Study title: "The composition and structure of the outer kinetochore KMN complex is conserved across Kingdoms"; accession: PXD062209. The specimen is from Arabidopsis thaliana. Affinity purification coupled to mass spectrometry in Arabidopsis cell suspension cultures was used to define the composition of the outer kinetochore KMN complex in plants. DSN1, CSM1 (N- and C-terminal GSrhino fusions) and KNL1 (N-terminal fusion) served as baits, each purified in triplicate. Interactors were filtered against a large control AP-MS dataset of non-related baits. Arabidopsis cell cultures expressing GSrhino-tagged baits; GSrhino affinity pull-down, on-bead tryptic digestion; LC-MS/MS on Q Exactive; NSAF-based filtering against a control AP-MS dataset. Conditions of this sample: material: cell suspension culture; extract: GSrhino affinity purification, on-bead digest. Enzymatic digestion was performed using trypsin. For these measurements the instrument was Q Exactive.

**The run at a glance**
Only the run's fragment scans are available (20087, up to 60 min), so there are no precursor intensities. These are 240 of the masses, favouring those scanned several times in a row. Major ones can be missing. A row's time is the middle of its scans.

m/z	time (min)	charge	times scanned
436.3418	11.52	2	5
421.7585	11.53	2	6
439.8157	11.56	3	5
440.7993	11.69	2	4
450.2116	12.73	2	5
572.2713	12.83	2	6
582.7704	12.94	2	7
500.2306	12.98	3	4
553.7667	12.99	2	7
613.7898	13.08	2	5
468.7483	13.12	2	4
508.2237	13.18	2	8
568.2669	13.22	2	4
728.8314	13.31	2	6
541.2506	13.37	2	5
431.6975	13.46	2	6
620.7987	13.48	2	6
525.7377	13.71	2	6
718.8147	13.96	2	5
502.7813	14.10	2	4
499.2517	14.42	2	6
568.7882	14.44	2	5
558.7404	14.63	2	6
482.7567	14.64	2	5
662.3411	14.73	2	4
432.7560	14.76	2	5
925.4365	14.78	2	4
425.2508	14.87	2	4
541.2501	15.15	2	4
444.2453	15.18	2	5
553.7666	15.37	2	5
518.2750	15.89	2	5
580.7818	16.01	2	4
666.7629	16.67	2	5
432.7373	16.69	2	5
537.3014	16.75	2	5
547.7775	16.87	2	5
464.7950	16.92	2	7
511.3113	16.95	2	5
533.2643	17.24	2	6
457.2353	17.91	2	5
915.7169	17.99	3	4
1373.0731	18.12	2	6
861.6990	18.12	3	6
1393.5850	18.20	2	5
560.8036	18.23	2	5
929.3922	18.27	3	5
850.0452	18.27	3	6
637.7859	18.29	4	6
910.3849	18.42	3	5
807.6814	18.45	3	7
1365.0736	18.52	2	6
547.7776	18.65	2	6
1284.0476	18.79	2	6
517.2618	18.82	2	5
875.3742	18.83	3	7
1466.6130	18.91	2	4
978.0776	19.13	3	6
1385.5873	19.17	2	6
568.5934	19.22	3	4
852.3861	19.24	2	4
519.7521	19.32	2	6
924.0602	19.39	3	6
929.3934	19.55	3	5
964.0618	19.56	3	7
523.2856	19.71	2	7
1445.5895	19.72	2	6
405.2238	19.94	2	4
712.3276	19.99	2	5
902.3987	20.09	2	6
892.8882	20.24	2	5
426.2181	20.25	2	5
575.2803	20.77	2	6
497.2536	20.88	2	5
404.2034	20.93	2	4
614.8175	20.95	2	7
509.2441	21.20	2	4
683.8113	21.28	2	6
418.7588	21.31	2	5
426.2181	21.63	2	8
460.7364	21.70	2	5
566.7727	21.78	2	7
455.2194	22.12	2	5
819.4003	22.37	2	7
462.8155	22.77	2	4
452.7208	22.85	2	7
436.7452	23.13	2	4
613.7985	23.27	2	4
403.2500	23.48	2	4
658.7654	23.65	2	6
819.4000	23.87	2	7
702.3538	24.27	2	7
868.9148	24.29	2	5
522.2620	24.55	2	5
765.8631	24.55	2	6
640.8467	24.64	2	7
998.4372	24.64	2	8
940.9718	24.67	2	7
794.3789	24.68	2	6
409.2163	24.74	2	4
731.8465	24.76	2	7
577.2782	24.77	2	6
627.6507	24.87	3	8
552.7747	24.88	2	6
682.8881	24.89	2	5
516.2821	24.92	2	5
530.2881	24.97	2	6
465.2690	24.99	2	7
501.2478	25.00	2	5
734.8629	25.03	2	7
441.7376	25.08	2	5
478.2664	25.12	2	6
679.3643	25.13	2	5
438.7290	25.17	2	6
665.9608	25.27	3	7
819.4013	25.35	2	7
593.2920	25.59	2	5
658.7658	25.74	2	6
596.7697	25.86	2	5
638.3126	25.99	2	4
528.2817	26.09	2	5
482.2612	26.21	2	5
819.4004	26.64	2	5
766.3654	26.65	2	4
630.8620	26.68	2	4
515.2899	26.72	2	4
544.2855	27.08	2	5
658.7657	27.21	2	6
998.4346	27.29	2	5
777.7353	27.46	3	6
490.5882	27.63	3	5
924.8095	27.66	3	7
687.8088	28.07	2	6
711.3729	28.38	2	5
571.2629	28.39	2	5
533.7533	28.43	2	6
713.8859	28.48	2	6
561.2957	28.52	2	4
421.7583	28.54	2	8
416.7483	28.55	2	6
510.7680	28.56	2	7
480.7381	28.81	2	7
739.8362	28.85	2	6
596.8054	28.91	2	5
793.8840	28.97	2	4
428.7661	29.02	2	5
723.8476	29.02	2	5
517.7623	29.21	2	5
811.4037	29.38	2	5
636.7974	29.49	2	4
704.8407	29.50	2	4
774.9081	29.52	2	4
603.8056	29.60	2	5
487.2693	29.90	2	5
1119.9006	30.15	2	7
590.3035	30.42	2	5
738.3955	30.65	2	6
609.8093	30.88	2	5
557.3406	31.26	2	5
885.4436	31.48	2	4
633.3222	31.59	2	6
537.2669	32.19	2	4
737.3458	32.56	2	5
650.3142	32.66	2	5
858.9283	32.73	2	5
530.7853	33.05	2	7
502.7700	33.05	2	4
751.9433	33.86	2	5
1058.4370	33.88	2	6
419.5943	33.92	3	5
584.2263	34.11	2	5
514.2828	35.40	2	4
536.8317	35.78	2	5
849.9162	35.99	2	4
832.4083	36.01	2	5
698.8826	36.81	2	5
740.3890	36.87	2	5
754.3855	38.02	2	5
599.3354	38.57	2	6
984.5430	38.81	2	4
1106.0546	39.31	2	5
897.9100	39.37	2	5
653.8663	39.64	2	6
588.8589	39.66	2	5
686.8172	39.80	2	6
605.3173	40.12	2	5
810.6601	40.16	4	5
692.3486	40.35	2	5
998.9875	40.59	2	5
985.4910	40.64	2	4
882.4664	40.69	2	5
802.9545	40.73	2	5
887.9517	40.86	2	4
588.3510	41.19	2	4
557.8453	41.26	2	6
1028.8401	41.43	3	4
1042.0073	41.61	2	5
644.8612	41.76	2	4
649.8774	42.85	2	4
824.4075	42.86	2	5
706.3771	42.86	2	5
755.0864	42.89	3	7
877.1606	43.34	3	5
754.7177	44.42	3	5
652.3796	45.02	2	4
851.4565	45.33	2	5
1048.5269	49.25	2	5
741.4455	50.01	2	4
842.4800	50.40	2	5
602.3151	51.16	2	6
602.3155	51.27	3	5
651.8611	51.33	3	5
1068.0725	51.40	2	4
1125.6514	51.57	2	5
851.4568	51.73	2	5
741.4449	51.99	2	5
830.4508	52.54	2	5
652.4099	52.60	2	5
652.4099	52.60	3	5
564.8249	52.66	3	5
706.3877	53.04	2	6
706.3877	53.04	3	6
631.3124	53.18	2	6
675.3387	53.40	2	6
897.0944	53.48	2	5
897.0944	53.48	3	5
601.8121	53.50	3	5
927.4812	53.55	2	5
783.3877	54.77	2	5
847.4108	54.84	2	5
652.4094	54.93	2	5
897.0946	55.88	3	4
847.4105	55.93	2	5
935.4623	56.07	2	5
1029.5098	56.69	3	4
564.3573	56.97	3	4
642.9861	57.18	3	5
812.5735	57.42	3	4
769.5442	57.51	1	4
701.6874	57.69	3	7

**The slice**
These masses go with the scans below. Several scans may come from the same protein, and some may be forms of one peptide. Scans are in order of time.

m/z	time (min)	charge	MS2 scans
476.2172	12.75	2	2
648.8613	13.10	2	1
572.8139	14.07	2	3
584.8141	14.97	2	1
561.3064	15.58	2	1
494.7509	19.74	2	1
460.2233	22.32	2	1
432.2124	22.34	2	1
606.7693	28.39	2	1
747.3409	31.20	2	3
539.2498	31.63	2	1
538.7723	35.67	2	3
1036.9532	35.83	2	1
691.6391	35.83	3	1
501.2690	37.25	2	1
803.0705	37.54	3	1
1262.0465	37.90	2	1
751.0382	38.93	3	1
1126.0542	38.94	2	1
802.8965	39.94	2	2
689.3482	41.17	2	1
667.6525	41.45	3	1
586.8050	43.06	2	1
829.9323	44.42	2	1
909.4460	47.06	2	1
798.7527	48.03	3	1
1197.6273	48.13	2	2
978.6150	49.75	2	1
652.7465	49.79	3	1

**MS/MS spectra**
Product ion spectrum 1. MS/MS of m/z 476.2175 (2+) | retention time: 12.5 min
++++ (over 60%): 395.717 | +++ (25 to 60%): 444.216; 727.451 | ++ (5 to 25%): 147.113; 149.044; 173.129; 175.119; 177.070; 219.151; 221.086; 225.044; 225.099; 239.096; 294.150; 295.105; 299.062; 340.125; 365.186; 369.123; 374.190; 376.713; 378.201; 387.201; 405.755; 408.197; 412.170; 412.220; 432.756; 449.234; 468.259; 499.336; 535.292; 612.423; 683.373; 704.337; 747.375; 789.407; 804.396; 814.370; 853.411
Peptide candidates:
* M(+15.99)GPDAVAM(+15.99)K - probable
Marked peaks:
147.113 → y1
294.150 → y2
365.186 → y3
535.292 → y5
747.375 → y7
374.190 → y7 2+
804.396 → y8
683.373 → y7-CH4SO
177.070 → a2
Probably mixed in: SHDLPVKR, 2+, precursor 476.27. Ions: y1 175.119, b2 225.099, b3 340.125, y4 499.336, y5 612.423, y6 727.451

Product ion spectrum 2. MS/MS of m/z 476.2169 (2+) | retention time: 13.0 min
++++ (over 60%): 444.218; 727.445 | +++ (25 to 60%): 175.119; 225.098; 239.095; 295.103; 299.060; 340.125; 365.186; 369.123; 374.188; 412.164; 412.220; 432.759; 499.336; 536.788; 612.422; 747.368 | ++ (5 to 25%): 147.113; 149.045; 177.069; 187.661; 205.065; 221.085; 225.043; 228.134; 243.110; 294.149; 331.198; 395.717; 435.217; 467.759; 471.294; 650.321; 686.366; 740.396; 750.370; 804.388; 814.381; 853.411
Same precursor as scan 1. Shared peaks include scan 1's y1, y2, y3, y7, y7 2+ and y8.
Peptide candidates:
* M(+15.99)GPDAVAM(+15.99)K - secure
Marked peaks:
147.113 → y1
294.149 → y2
365.186 → y3
650.321 → y6
747.368 → y7
374.188 → y7 2+
804.388 → y8
205.065 → b2
471.294 → y5-CH4SO
740.396 → y8-CH4SO
177.069 → a2
444.218 → parent-CH4SO 2+
Probably mixed in: SHDLPVKR, 2+, precursor 476.27. Ions: y1 175.119, b2 225.098, b3 340.125, y4 499.336, y5 612.422, y6 727.445

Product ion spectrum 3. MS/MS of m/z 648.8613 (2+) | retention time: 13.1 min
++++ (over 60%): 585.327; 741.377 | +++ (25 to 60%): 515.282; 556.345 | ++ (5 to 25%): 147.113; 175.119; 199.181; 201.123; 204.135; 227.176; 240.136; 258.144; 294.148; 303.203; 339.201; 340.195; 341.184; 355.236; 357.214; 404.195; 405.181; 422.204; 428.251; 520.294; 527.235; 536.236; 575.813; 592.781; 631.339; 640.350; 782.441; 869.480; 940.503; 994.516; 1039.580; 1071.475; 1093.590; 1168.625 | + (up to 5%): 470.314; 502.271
Peptide candidates:
* KEVAKPEPDVGK - secure
Marked peaks:
147.113 → y1
204.135 → y2
303.203 → y3
515.282 → y5
741.377 → y7
869.480 → y8
940.503 → y9
1039.580 → y10
520.294 → y10 2+
1168.625 → y11
258.144 → b2
357.214 → b3
428.251 → b4
556.345 → b5
782.441 → b7
994.516 → b9
1093.590 → b10
575.813 → b11 2+
240.136 → b2-H2O
339.201 → b3-H2O
640.350 → parent-NH3 2+

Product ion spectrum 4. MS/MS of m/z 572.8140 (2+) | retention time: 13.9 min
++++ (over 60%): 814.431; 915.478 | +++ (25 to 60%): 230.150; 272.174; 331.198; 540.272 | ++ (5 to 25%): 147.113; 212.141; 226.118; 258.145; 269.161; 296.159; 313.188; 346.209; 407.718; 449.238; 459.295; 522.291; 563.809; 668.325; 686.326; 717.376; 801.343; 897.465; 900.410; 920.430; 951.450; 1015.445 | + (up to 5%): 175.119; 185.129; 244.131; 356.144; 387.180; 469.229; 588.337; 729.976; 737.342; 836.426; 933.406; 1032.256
Peptide candidates:
* TKTPEEIAQK - secure
Marked peaks:
147.113 → y1
346.209 → y3
459.295 → y4
588.337 → y5
717.376 → y6
814.431 → y7
407.718 → y7 2+
915.478 → y8
522.291 → y9 2+
230.150 → b2
331.198 → b3
258.145 → y2-NH3
897.465 → y8-H2O
449.238 → y8-H2O 2+
212.141 → b2-H2O
313.188 → b3-H2O
540.272 → b5-NH3
668.325 → b6-H2O
563.809 → parent-H2O 2+
185.129 → int IA
356.144 → int PEE
469.229 → int PEEI

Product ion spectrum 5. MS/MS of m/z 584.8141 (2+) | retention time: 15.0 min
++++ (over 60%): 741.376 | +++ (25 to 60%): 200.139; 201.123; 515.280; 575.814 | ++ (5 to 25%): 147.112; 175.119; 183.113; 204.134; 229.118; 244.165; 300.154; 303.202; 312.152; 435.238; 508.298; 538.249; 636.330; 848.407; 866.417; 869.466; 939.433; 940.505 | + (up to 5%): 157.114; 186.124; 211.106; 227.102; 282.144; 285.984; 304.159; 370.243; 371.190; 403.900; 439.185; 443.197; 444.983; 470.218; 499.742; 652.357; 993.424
Against scan 3, the neutral mass is about 128.09 Da lighter. Recurring here: that scan's y1, y2, y3, y5, y7, y8 and y9. Shifted by that mass: that scan's b3 to 229.118 (b2 here), b4 to 300.154 (b3 here), b9 to 866.417 (b8 here).
Peptide candidates:
* EVAKPEPDVGK - secure
Marked peaks:
147.112 → y1
204.134 → y2
303.202 → y3
515.280 → y5
741.376 → y7
371.190 → y7 2+
869.466 → y8
435.238 → y8 2+
940.505 → y9
229.118 → b2
300.154 → b3
866.417 → b8
186.124 → y2-H2O
211.106 → b2-H2O
282.144 → b3-H2O
636.330 → b6-H2O
848.407 → b8-H2O
201.123 → a2
575.814 → parent-H2O 2+
200.139 → int AK
227.102 → int PE
312.152 → int PDV
538.249 → int PEPDV

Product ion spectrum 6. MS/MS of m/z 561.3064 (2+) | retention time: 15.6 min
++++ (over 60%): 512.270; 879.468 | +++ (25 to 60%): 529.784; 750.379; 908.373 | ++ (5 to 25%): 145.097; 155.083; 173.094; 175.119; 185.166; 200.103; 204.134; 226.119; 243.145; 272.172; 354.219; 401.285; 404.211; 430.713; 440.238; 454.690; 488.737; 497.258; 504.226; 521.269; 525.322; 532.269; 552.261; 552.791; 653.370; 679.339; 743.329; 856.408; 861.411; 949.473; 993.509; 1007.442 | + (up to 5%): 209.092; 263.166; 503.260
Peptide candidates:
* KNPEHDILR - secure
Marked peaks:
175.119 → y1
401.285 → y3
653.370 → y5
879.468 → y7
440.238 → y7 2+
993.509 → y8
497.258 → y8 2+
243.145 → b2
226.119 → b2-NH3
552.791 → parent-NH3 2+

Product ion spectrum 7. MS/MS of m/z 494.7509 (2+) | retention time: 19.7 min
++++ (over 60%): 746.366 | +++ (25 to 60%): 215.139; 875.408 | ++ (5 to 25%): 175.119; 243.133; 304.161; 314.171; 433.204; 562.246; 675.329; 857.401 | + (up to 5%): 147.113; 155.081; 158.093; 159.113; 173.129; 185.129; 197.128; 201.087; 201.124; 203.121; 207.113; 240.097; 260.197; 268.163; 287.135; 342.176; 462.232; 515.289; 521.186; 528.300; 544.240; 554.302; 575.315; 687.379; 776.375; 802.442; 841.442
Peptide candidates:
* LEALEEER - secure
Marked peaks:
175.119 → y1
304.161 → y2
433.204 → y3
562.246 → y4
675.329 → y5
746.366 → y6
875.408 → y7
243.133 → b2
314.171 → b3
158.093 → y1-NH3
287.135 → y2-NH3
544.240 → y4-H2O
857.401 → y7-H2O
215.139 → a2
185.129 → int AL
201.087 → int EA

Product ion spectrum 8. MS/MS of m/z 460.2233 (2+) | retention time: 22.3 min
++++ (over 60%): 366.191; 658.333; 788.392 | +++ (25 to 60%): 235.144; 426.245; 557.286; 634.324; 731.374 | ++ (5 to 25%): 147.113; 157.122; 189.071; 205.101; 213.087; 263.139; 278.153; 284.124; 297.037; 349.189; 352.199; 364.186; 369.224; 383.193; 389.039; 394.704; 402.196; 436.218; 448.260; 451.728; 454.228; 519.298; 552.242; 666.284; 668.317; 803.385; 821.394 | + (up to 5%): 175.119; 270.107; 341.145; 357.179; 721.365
Peptide candidates:
* MGPDAVAMK - secure
Marked peaks:
147.113 → y1
278.153 → y2
349.189 → y3
448.260 → y4
519.298 → y5
634.324 → y6
731.374 → y7
366.191 → y7 2+
788.392 → y8
394.704 → y8 2+
189.071 → b2
270.107 → int GPD
284.124 → int PDA
341.145 → int GPDA
357.179 → int DAVA
383.193 → int PDAV
454.228 → int PDAVA
Probably mixed in: VYTMGPPR, 2+, precursor 460.74. Ions: y1 175.119, b2 263.139, b3 364.186, y3 369.224, y4 426.245, y5 557.286, y6 658.333, y7 821.394

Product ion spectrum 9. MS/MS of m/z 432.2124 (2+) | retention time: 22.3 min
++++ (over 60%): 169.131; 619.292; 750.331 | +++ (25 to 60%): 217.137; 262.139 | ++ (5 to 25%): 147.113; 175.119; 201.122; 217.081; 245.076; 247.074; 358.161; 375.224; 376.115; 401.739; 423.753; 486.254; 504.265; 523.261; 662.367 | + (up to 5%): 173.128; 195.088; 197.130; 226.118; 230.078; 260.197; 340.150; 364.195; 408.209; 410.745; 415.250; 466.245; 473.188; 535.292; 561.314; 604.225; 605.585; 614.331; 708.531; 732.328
Peptide candidates:
* LMDELDK - secure
Marked peaks:
147.113 → y1
262.139 → y2
375.224 → y3
504.265 → y4
619.292 → y5
750.331 → y6
486.254 → y4-H2O
732.328 → y6-H2O
217.137 → a2
217.081 → int DE-CO
245.076 → int DE
247.074 → int MD
340.150 → int DEL-H2O
358.161 → int DEL
376.115 → int MDE
473.188 → int DELD

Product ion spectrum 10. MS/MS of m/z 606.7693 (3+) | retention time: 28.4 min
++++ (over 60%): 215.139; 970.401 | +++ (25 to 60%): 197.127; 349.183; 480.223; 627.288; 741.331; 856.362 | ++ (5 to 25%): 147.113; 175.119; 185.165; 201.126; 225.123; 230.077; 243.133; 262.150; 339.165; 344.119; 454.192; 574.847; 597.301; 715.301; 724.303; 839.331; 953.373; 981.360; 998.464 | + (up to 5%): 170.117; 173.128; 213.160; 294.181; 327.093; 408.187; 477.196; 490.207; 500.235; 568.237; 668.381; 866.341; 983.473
Peptide candidates: no peptide assigned
A peptide near this m/z would explain some peaks: EINDNFMSSR, 2+, precursor 606.77. Ions: y1 175.119, b2 243.133, y2 262.150, y3 349.183, y4 480.223, y5 627.288, y6 741.331, y7 856.362, y8 970.401

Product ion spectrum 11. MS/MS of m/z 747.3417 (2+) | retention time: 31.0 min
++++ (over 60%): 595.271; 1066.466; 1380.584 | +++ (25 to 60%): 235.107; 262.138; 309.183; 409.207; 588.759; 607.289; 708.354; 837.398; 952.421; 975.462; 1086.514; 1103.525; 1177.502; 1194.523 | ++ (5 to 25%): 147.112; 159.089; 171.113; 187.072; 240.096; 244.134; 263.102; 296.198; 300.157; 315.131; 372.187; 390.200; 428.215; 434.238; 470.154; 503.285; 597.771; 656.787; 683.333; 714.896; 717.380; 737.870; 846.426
Peptide candidates:
* IGEQNDELGEFDK - secure
Marked peaks:
147.112 → y1
262.138 → y2
409.207 → y3
595.271 → y5
708.354 → y6
837.398 → y7
952.421 → y8
1066.466 → y9
1194.523 → y10
597.771 → y10 2+
1380.584 → y12
171.113 → b2
300.157 → b3
428.215 → b4
1177.502 → y10-NH3
588.759 → y10-H2O 2+
187.072 → int GE
235.107 → int FD-CO
263.102 → int FD
315.131 → int GEQ

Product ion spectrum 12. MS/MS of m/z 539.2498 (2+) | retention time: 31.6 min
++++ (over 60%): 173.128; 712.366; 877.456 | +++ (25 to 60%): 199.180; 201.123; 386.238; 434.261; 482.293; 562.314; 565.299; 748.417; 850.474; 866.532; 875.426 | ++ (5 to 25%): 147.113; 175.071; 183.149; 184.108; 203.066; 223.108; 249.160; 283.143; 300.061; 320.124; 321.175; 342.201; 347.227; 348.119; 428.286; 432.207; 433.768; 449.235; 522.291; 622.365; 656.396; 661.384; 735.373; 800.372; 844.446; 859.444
Peptide candidates:
* DSYFMSTVK - secure
Marked peaks:
147.113 → y1
347.227 → y3
434.261 → y4
565.299 → y5
712.366 → y6
875.426 → y7
203.066 → b2
348.119 → b3-H2O
175.071 → a2
320.124 → int MST
Probably mixed in: LLDIVHPAAK, 2+, precursor 538.83. Ions: b3 342.201, y4 386.238, y6 622.365, y8 850.474

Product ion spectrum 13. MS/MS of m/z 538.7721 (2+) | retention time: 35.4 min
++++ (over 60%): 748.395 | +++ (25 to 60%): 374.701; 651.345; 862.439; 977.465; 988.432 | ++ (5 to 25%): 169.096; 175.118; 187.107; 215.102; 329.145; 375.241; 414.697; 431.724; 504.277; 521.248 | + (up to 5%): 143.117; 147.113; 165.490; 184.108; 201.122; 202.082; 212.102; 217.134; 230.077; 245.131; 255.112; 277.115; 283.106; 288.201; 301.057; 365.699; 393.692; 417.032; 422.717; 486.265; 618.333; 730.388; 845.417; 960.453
Peptide candidates:
* VDNPFESIR - secure
Marked peaks:
175.118 → y1
288.201 → y2
504.277 → y4
651.345 → y5
748.395 → y6
374.701 → y6 2+
862.439 → y7
431.724 → y7 2+
977.465 → y8
215.102 → b2
329.145 → b3
486.265 → y4-H2O
730.388 → y6-H2O
365.699 → y6-H2O 2+
845.417 → y7-NH3
422.717 → y7-H2O 2+
187.107 → a2
184.108 → int NP-CO
201.122 → int SI
202.082 → int DN-CO
212.102 → int NP
230.077 → int DN
277.115 → int FE

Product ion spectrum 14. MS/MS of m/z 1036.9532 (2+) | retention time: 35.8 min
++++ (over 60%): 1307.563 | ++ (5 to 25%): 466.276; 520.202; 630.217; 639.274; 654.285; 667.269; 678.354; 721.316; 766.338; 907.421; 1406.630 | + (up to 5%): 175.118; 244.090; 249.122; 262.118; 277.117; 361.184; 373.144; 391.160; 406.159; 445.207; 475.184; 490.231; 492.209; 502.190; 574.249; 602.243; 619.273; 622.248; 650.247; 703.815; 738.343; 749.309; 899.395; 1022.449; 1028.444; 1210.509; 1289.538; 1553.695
Peptide candidates:
* FEENFVPGMDNDPDKYR - secure
Marked peaks:
175.118 → y1
466.276 → y3
678.354 → y5
907.421 → y7
1022.449 → y8
1210.509 → y10
1307.563 → y11
654.285 → y11 2+
1406.630 → y12
703.815 → y12 2+
1553.695 → y13
277.117 → b2
406.159 → b3
520.202 → b4
667.269 → b5
766.338 → b6
502.190 → b4-H2O
650.247 → b5-NH3
749.309 → b6-NH3
249.122 → a2
492.209 → a4
639.274 → a5
738.343 → a6
1028.444 → parent-NH3 2+
244.090 → int EN
262.118 → int NF
361.184 → int NFV
391.160 → int ENF
490.231 → int ENFV
630.217 → int PGMDND

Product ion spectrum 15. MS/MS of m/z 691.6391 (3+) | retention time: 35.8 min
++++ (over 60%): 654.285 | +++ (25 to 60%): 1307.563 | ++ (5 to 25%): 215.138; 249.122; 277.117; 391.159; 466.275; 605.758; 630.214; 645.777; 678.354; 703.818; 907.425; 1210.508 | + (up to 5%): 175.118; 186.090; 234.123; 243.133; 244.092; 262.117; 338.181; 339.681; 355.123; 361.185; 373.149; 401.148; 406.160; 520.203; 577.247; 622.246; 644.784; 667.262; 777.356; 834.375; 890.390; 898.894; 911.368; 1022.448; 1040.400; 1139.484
The same neutral mass as scan 14, in a different charge state and at about the same time. The peaks in common include scan 14's y3, y5, y7, y8, y10, y11, y11 2+ and y12 2+.
Peptide candidates:
* FEENFVPGMDNDPDKYR - secure
Marked peaks:
175.118 → y1
338.181 → y2
466.275 → y3
678.354 → y5
339.681 → y5 2+
907.425 → y7
1022.448 → y8
577.247 → y9 2+
1210.508 → y10
605.758 → y10 2+
1307.563 → y11
654.285 → y11 2+
703.818 → y12 2+
777.356 → y13 2+
834.375 → y14 2+
898.894 → y15 2+
277.117 → b2
406.160 → b3
520.203 → b4
890.390 → y7-NH3
645.777 → y11-NH3 2+
249.122 → a2
234.123 → int NF-CO
244.092 → int EN
262.117 → int NF
361.185 → int NFV
373.149 → int ENF-H2O
391.159 → int ENF
401.148 → int PGMD
630.214 → int PGMDND

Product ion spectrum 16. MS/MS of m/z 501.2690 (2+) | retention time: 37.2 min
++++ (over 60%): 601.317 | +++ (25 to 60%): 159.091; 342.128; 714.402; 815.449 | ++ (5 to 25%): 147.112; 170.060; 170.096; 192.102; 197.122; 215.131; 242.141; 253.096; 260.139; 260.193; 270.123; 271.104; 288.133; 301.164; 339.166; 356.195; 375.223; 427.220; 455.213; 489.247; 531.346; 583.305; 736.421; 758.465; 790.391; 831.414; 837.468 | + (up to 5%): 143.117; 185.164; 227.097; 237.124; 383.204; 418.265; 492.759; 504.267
Peptide candidates:
* WTIPEDLK - secure
Marked peaks:
147.112 → y1
260.193 → y2
375.223 → y3
504.267 → y4
601.317 → y5
301.164 → y5 2+
714.402 → y6
815.449 → y7
288.133 → b2
583.305 → y5-H2O
270.123 → b2-H2O
383.204 → b3-H2O
260.139 → a2
492.759 → parent-NH3 2+
342.128 → int PED
455.213 → int IPED
159.091 → W immonium

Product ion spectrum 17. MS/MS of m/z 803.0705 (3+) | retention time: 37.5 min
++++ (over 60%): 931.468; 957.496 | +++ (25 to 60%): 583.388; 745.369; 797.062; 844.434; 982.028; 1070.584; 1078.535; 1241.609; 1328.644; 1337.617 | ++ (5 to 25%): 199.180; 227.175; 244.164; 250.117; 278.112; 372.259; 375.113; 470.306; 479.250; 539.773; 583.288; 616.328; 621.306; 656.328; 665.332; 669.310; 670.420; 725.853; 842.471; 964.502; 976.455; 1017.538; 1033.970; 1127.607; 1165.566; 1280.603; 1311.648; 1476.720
Peptide candidates:
* RLTVISGDDLGDSFSVEEDKPK - secure
Marked peaks:
244.164 → y2
372.259 → y3
616.328 → y5
745.369 → y6
844.434 → y7
931.468 → y8
1078.535 → y9
539.773 → y9 2+
1165.566 → y10
583.288 → y10 2+
1280.603 → y11
1337.617 → y12
669.310 → y12 2+
725.853 → y13 2+
470.306 → b4
583.388 → b5
670.420 → b6
842.471 → b8
957.496 → b9
479.250 → b9 2+
1070.584 → b10
1127.607 → b11
665.332 → b13 2+
1476.720 → b14
1311.648 → b13-H2O
656.328 → b13-H2O 2+
797.062 → parent-H2O 3+
375.113 → int SGDD

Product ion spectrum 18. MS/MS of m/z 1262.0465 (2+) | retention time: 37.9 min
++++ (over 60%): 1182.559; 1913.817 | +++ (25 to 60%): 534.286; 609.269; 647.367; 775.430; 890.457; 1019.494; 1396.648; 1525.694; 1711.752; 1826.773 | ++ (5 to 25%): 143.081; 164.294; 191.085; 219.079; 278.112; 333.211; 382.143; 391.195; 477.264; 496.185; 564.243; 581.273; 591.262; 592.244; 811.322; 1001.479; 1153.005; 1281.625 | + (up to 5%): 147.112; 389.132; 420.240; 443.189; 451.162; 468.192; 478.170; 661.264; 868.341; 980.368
Peptide candidates:
* SMYNLSDGEEDVYEDGALGGSSVK as its M+1 isotope - secure
Marked peaks:
147.112 → y1
333.211 → y3
420.240 → y4
477.264 → y5
534.286 → y6
647.367 → y7
775.430 → y9
890.457 → y10
1019.494 → y11
1182.559 → y12
1281.625 → y13
1396.648 → y14
1525.694 → y15
1711.752 → y17
1826.773 → y18
1913.817 → y19
219.079 → b2
382.143 → b3
496.185 → b4
609.269 → b5
811.322 → b7
868.341 → b8
1001.479 → y11-H2O
478.170 → b4-H2O
591.262 → b5-H2O
592.244 → b5-NH3
980.368 → b9-NH3
191.085 → a2
468.192 → a4
581.273 → a5
278.112 → int YN
391.195 → int YNL

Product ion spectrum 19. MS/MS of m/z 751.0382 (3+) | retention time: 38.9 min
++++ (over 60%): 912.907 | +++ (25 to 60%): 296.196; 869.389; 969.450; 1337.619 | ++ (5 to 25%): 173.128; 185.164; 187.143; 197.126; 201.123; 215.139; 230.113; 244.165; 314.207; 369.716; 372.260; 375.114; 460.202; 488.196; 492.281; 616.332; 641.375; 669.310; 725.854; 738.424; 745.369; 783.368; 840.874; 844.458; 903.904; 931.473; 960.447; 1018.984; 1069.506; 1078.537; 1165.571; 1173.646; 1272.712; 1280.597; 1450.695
Relative to scan 17, this peptide measures about 156.10 Da lighter. The peaks in common include that scan's y6, y8, y9, y10, y11, y12, y12 2+ and y13 2+. Shifted by that mass: that scan's b4 to 314.207 (b3 here).
Peptide candidates:
* LTVISGDDLGDSFSVEEDKPK - secure
Marked peaks:
244.165 → y2
372.260 → y3
616.332 → y5
745.369 → y6
931.473 → y8
1078.537 → y9
1165.571 → y10
1280.597 → y11
1337.619 → y12
669.310 → y12 2+
1450.695 → y13
725.854 → y13 2+
783.368 → y14 2+
840.874 → y15 2+
869.389 → y16 2+
912.907 → y17 2+
969.450 → y18 2+
1018.984 → y19 2+
1069.506 → y20 2+
215.139 → b2
314.207 → b3
903.904 → y17-H2O 2+
960.447 → y18-H2O 2+
197.126 → b2-H2O
296.196 → b3-H2O
187.143 → a2
173.128 → int TV-CO
201.123 → int TV
375.114 → int SGDD

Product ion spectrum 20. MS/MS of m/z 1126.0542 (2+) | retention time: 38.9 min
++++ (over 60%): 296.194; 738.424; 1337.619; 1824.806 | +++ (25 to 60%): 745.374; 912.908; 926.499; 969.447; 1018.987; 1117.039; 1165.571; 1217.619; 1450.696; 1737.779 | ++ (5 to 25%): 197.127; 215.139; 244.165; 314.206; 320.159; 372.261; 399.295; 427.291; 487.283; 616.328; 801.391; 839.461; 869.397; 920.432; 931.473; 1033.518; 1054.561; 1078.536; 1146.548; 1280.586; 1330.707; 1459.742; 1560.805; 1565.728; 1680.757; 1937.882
The same neutral mass as scan 19, in a different charge state and at about the same time. Recurring here: that scan's y10, y11, y12, y13, y16 2+, y17 2+, y18 2+ and y19 2+.
Peptide candidates:
* LTVISGDDLGDSFSVEEDKPK - secure
Marked peaks:
244.165 → y2
372.261 → y3
487.283 → y4
616.328 → y5
745.374 → y6
931.473 → y8
1078.536 → y9
1165.571 → y10
1280.586 → y11
1337.619 → y12
1450.696 → y13
1565.728 → y14
1680.757 → y15
1737.779 → y16
869.397 → y16 2+
1824.806 → y17
912.908 → y17 2+
1937.882 → y18
969.447 → y18 2+
1018.987 → y19 2+
215.139 → b2
314.206 → b3
427.291 → b4
801.391 → b8
197.127 → b2-H2O
296.194 → b3-H2O
399.295 → a4
1117.039 → parent-H2O 2+

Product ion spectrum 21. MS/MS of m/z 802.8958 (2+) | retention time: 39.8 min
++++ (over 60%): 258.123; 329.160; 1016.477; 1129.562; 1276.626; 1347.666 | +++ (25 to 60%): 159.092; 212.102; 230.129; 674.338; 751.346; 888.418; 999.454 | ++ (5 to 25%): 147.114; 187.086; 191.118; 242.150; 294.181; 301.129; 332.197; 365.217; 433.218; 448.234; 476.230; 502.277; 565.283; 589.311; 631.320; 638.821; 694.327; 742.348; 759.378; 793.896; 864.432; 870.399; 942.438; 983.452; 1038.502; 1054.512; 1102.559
Peptide candidates:
* AWAFLQEQEHAFK - secure
Marked peaks:
147.114 → y1
294.181 → y2
365.217 → y3
502.277 → y4
631.320 → y5
759.378 → y6
888.418 → y7
1016.477 → y8
1129.562 → y9
565.283 → y9 2+
1276.626 → y10
638.821 → y10 2+
1347.666 → y11
674.338 → y11 2+
258.123 → b2
329.160 → b3
476.230 → b4
589.311 → b5
742.348 → y6-NH3
999.454 → y8-NH3
230.129 → a2
448.234 → a4
793.896 → parent-H2O 2+
242.150 → int LQ
332.197 → int AFL
159.092 → W immonium

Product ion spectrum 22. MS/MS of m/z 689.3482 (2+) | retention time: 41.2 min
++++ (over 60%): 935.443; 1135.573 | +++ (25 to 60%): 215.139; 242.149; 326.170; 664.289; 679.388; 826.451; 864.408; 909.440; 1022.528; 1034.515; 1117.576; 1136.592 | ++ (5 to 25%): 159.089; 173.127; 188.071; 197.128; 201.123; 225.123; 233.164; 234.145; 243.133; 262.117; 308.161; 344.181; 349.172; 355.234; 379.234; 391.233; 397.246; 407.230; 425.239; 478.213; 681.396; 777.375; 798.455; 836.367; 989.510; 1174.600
Peptide candidates:
* EITVASIWEDSK - secure
Marked peaks:
234.145 → y2
349.172 → y3
478.213 → y4
664.289 → y5
777.375 → y6
864.408 → y7
935.443 → y8
1034.515 → y9
243.133 → b2
344.181 → b3
225.123 → b2-H2O
326.170 → b3-H2O
425.239 → b4-H2O
215.139 → a2
173.127 → int TV-CO
201.123 → int TV
159.089 → W immonium

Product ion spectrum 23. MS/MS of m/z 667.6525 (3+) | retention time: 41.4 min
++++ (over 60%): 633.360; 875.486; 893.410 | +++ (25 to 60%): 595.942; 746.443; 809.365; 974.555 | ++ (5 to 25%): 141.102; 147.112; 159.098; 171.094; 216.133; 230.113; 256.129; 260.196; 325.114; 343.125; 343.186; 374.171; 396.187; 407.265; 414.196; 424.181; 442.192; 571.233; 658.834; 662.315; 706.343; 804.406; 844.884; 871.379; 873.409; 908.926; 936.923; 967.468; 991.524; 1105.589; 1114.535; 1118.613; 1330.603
Peptide candidates:
* KSPASAESEFYHFMELK - secure
Marked peaks:
147.112 → y1
260.196 → y2
804.406 → y6
967.468 → y7
1114.535 → y8
1330.603 → y10
809.365 → y13 2+
844.884 → y14 2+
893.410 → y15 2+
595.942 → y15 3+
936.923 → y16 2+
216.133 → b2
871.379 → b15 2+
230.113 → int ASA
256.129 → int SPA
374.171 → int MEL

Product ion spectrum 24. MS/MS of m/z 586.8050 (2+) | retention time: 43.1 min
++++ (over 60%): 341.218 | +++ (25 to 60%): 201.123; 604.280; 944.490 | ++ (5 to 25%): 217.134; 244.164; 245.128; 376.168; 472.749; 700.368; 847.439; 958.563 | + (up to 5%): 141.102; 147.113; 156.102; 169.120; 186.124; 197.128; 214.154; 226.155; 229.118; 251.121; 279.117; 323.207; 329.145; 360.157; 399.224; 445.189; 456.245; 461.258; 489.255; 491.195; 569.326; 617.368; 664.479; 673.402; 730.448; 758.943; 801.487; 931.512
Peptide candidates:
* DIPFMIDPPK - secure
Marked peaks:
147.113 → y1
244.164 → y2
341.218 → y3
456.245 → y4
569.326 → y5
700.368 → y6
847.439 → y7
944.490 → y8
472.749 → y8 2+
229.118 → b2
604.280 → b5
226.155 → y2-H2O
323.207 → y3-H2O
201.123 → a2
217.134 → int PF-CO
245.128 → int PF
251.121 → int FM-CO
279.117 → int FM
360.157 → int MID
376.168 → int PFM
489.255 → int IPFM

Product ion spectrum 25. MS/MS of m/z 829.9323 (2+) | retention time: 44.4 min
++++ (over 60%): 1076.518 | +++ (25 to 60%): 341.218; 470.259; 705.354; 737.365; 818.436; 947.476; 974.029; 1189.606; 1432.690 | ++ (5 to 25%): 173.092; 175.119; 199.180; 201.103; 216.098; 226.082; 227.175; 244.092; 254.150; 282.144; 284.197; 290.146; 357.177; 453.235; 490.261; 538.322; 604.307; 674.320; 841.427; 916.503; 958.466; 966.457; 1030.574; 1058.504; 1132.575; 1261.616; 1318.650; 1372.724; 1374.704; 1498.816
Peptide candidates:
* LLNELEELTNTVDR - secure
Marked peaks:
175.119 → y1
290.146 → y2
490.261 → y4
604.307 → y5
705.354 → y6
818.436 → y7
947.476 → y8
1076.518 → y9
1189.606 → y10
1318.650 → y11
1432.690 → y12
227.175 → b2
341.218 → b3
470.259 → b4
841.427 → b7
1058.504 → y9-H2O
453.235 → b4-NH3
199.180 → a2
216.098 → int TN
226.082 → int NE-H2O
244.092 → int NE
357.177 → int LNE

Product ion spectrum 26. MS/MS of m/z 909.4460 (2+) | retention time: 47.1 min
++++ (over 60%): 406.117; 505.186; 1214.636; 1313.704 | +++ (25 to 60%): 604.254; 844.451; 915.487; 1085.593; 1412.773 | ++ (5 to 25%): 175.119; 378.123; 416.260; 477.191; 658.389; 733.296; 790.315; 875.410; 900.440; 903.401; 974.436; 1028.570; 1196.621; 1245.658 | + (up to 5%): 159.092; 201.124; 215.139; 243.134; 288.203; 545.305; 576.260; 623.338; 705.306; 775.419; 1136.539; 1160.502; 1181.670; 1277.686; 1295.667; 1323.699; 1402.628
Peptide candidates: not identified

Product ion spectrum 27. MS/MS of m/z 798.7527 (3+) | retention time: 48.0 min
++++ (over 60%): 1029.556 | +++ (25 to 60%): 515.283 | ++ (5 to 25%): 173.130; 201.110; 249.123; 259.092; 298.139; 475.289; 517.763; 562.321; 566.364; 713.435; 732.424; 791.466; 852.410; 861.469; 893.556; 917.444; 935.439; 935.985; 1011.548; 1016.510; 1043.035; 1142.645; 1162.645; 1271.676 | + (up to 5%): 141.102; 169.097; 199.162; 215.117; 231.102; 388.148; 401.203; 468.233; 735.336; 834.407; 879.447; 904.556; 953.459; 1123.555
Peptide candidates:
* EEFFSLVTVAEIPAEGLSGLGTK - probable
Marked peaks:
475.289 → y5
562.321 → y6
732.424 → y8
861.469 → y9
1029.556 → y11
515.283 → y11 2+
1142.645 → y12
1271.676 → y13
259.092 → b2
852.410 → b7
953.459 → b8
1123.555 → b10
1011.548 → y11-H2O
388.148 → b3-H2O
735.336 → b6-H2O
834.407 → b7-H2O
935.439 → b8-H2O
231.102 → a2
141.102 → int PA-CO
169.097 → int PA
298.139 → int PAE
401.203 → int TVAE

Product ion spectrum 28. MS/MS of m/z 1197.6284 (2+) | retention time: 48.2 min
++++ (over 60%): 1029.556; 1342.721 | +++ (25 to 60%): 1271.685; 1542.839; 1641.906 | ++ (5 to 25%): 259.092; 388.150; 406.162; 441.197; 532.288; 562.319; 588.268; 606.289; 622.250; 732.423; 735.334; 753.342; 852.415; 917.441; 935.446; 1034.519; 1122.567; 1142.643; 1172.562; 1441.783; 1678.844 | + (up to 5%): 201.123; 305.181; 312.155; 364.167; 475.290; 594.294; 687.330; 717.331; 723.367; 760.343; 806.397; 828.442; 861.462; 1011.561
The same neutral mass as scan 27, in a different charge state and at about the same time. Recurring here: scan 27's b7, y5, y6, y8, y9, y11, y12 and y13.
Peptide candidates:
* EEFFSLVTVAEIPAEGLSGLGTK - secure
Marked peaks:
305.181 → y3
475.290 → y5
562.319 → y6
732.423 → y8
861.462 → y9
1029.556 → y11
1142.643 → y12
1271.685 → y13
1342.721 → y14
1441.783 → y15
1542.839 → y16
1641.906 → y17
259.092 → b2
406.162 → b3
753.342 → b6
852.415 → b7
388.150 → b3-H2O
622.250 → b5-H2O
735.334 → b6-H2O
935.446 → b8-H2O
1034.519 → b9-H2O
201.123 → int SL

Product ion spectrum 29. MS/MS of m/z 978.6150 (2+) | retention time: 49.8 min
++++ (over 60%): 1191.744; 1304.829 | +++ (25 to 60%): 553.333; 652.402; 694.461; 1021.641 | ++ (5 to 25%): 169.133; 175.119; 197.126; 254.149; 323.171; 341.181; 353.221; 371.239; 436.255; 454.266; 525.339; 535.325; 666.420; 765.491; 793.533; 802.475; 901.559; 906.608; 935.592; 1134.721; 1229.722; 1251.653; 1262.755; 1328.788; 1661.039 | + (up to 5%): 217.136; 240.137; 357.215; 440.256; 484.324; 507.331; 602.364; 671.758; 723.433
Peptide candidates:
* VPVGSLVLGIDLVPILPVR - secure
Marked peaks:
175.119 → y1
371.239 → y3
484.324 → y4
694.461 → y6
793.533 → y7
906.608 → y8
1021.641 → y9
1134.721 → y10
1191.744 → y11
1304.829 → y12
1661.039 → y16
197.126 → b2
353.221 → b4
440.256 → b5
553.333 → b6
652.402 → b7
765.491 → b8
935.592 → b10
1262.755 → b13
535.325 → b6-H2O
169.133 → a2
525.339 → a6
254.149 → int PVG
341.181 → int PVGS
357.215 → int VGSL
454.266 → int PVGSL

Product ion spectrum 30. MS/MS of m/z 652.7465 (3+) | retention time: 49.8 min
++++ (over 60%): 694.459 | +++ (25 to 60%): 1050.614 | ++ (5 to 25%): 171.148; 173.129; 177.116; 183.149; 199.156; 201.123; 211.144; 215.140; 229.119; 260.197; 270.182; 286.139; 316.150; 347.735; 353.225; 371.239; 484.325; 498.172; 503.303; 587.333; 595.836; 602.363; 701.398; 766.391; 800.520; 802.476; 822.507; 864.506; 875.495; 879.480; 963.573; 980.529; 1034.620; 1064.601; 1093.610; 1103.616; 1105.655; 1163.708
Same neutral mass as scan 29, at another charge and at about the same time. Recurring here: that scan's b4, y3, y4 and y6.
Peptide candidates:
* VPVGSLVLGIDLVPILPVR - probable
Marked peaks:
371.239 → y3
484.325 → y4
694.459 → y6
347.735 → y6 2+
353.225 → b4
822.507 → b9
1050.614 → b11
1163.708 → b12
270.182 → int VLG
286.139 → int GID

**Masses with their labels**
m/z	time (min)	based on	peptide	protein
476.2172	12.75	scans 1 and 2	M(+15.99)GPDAVAM(+15.99)K	hypothetical protein (A0A7G2E4G7)
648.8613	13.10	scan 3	KEVAKPEPDVGK	Putative rRNA methyltransferase (A0A7G2F2G4)
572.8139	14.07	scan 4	TKTPEEIAQK	hypothetical protein (A0A7G2E4G7)
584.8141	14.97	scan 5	EVAKPEPDVGK	Putative rRNA methyltransferase (A0A7G2F2G4)
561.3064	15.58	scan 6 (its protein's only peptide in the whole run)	KNPEHDILR	PWI domain-containing protein (A0A654EX58) (rests on one peptide)
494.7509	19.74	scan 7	LEALEEER	hypothetical protein (A0A7G2E4G7) (or a close relative)
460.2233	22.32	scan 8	MGPDAVAMK	hypothetical protein (A0A7G2E4G7)
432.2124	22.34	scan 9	LMDELDK	hypothetical protein (A0A7G2E4G7)
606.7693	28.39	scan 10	unassigned	-
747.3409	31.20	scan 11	IGEQNDELGEFDK	hypothetical protein (A0A7G2E4G7)
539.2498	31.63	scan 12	DSYFMSTVK	hypothetical protein (A0A7G2E4G7)
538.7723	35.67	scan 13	VDNPFESIR	hypothetical protein (A0A7G2E4G7)
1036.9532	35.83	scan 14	FEENFVPGMDNDPDKYR	hypothetical protein (A0A7G2E4G7)
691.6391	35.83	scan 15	FEENFVPGMDNDPDKYR	hypothetical protein (A0A7G2E4G7)
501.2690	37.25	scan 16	WTIPEDLK	PRP40A (A0A178WKX8)
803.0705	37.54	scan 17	RLTVISGDDLGDSFSVEEDKPK	hypothetical protein (A0A7G2E4G7)
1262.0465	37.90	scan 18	SMYNLSDGEEDVYEDGALGGSSVK as its M+1 isotope	hypothetical protein (A0A7G2E4G7)
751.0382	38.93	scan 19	LTVISGDDLGDSFSVEEDKPK	hypothetical protein (A0A7G2E4G7)
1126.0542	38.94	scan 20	LTVISGDDLGDSFSVEEDKPK	hypothetical protein (A0A7G2E4G7)
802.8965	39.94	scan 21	AWAFLQEQEHAFK	hypothetical protein (A0A7G2E4G7)
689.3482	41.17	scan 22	EITVASIWEDSK	PRP40A (A0A178WKX8)
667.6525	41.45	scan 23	KSPASAESEFYHFMELK	hypothetical protein (A0A7G2E4G7)
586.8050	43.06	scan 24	DIPFMIDPPK	hypothetical protein (A0A7G2E4G7)
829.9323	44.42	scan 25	LLNELEELTNTVDR	Putative rRNA methyltransferase (A0A7G2F2G4)
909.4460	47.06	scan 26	unassigned	-
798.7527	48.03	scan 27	EEFFSLVTVAEIPAEGLSGLGTK	RPL31A (or a close relative)
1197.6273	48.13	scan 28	EEFFSLVTVAEIPAEGLSGLGTK	RPL31A (or a close relative)
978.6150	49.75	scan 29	VPVGSLVLGIDLVPILPVR	Putative rRNA methyltransferase (A0A7G2F2G4)
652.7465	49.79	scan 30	VPVGSLVLGIDLVPILPVR	Putative rRNA methyltransferase (A0A7G2F2G4)

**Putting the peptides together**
- Scans 1, 2, 4, 7, 8, 9, 11, 12, 13, 14, 15, 17, 18, 19, 20, 21, 23 and 24: 14 peptides of hypothetical protein (AT9943_LOCUS5020, A0A7G2E4G7). These scans cover residues 19-27, 33-41, 93-105, 122-145, 220-226, 273-282, 287-294, 319-340, 461-470, 667-683, 812-828, 852-860 and 878-890 of its 906 residues. 1 of the peptides could also come from a close relative.
- Scans 3, 5, 25, 29 and 30: 4 peptides of Putative rRNA methyltransferase (AT9943_LOCUS16665, A0A7G2F2G4). These scans cover residues 64-82, 349-360 and 370-383 of its 1516 residues.
- Scans 16 and 22: 2 peptides of PRP40A (AXX17_At1g40560, A0A178WKX8). These scans cover residues 253-260 and 762-773 of its 958 residues.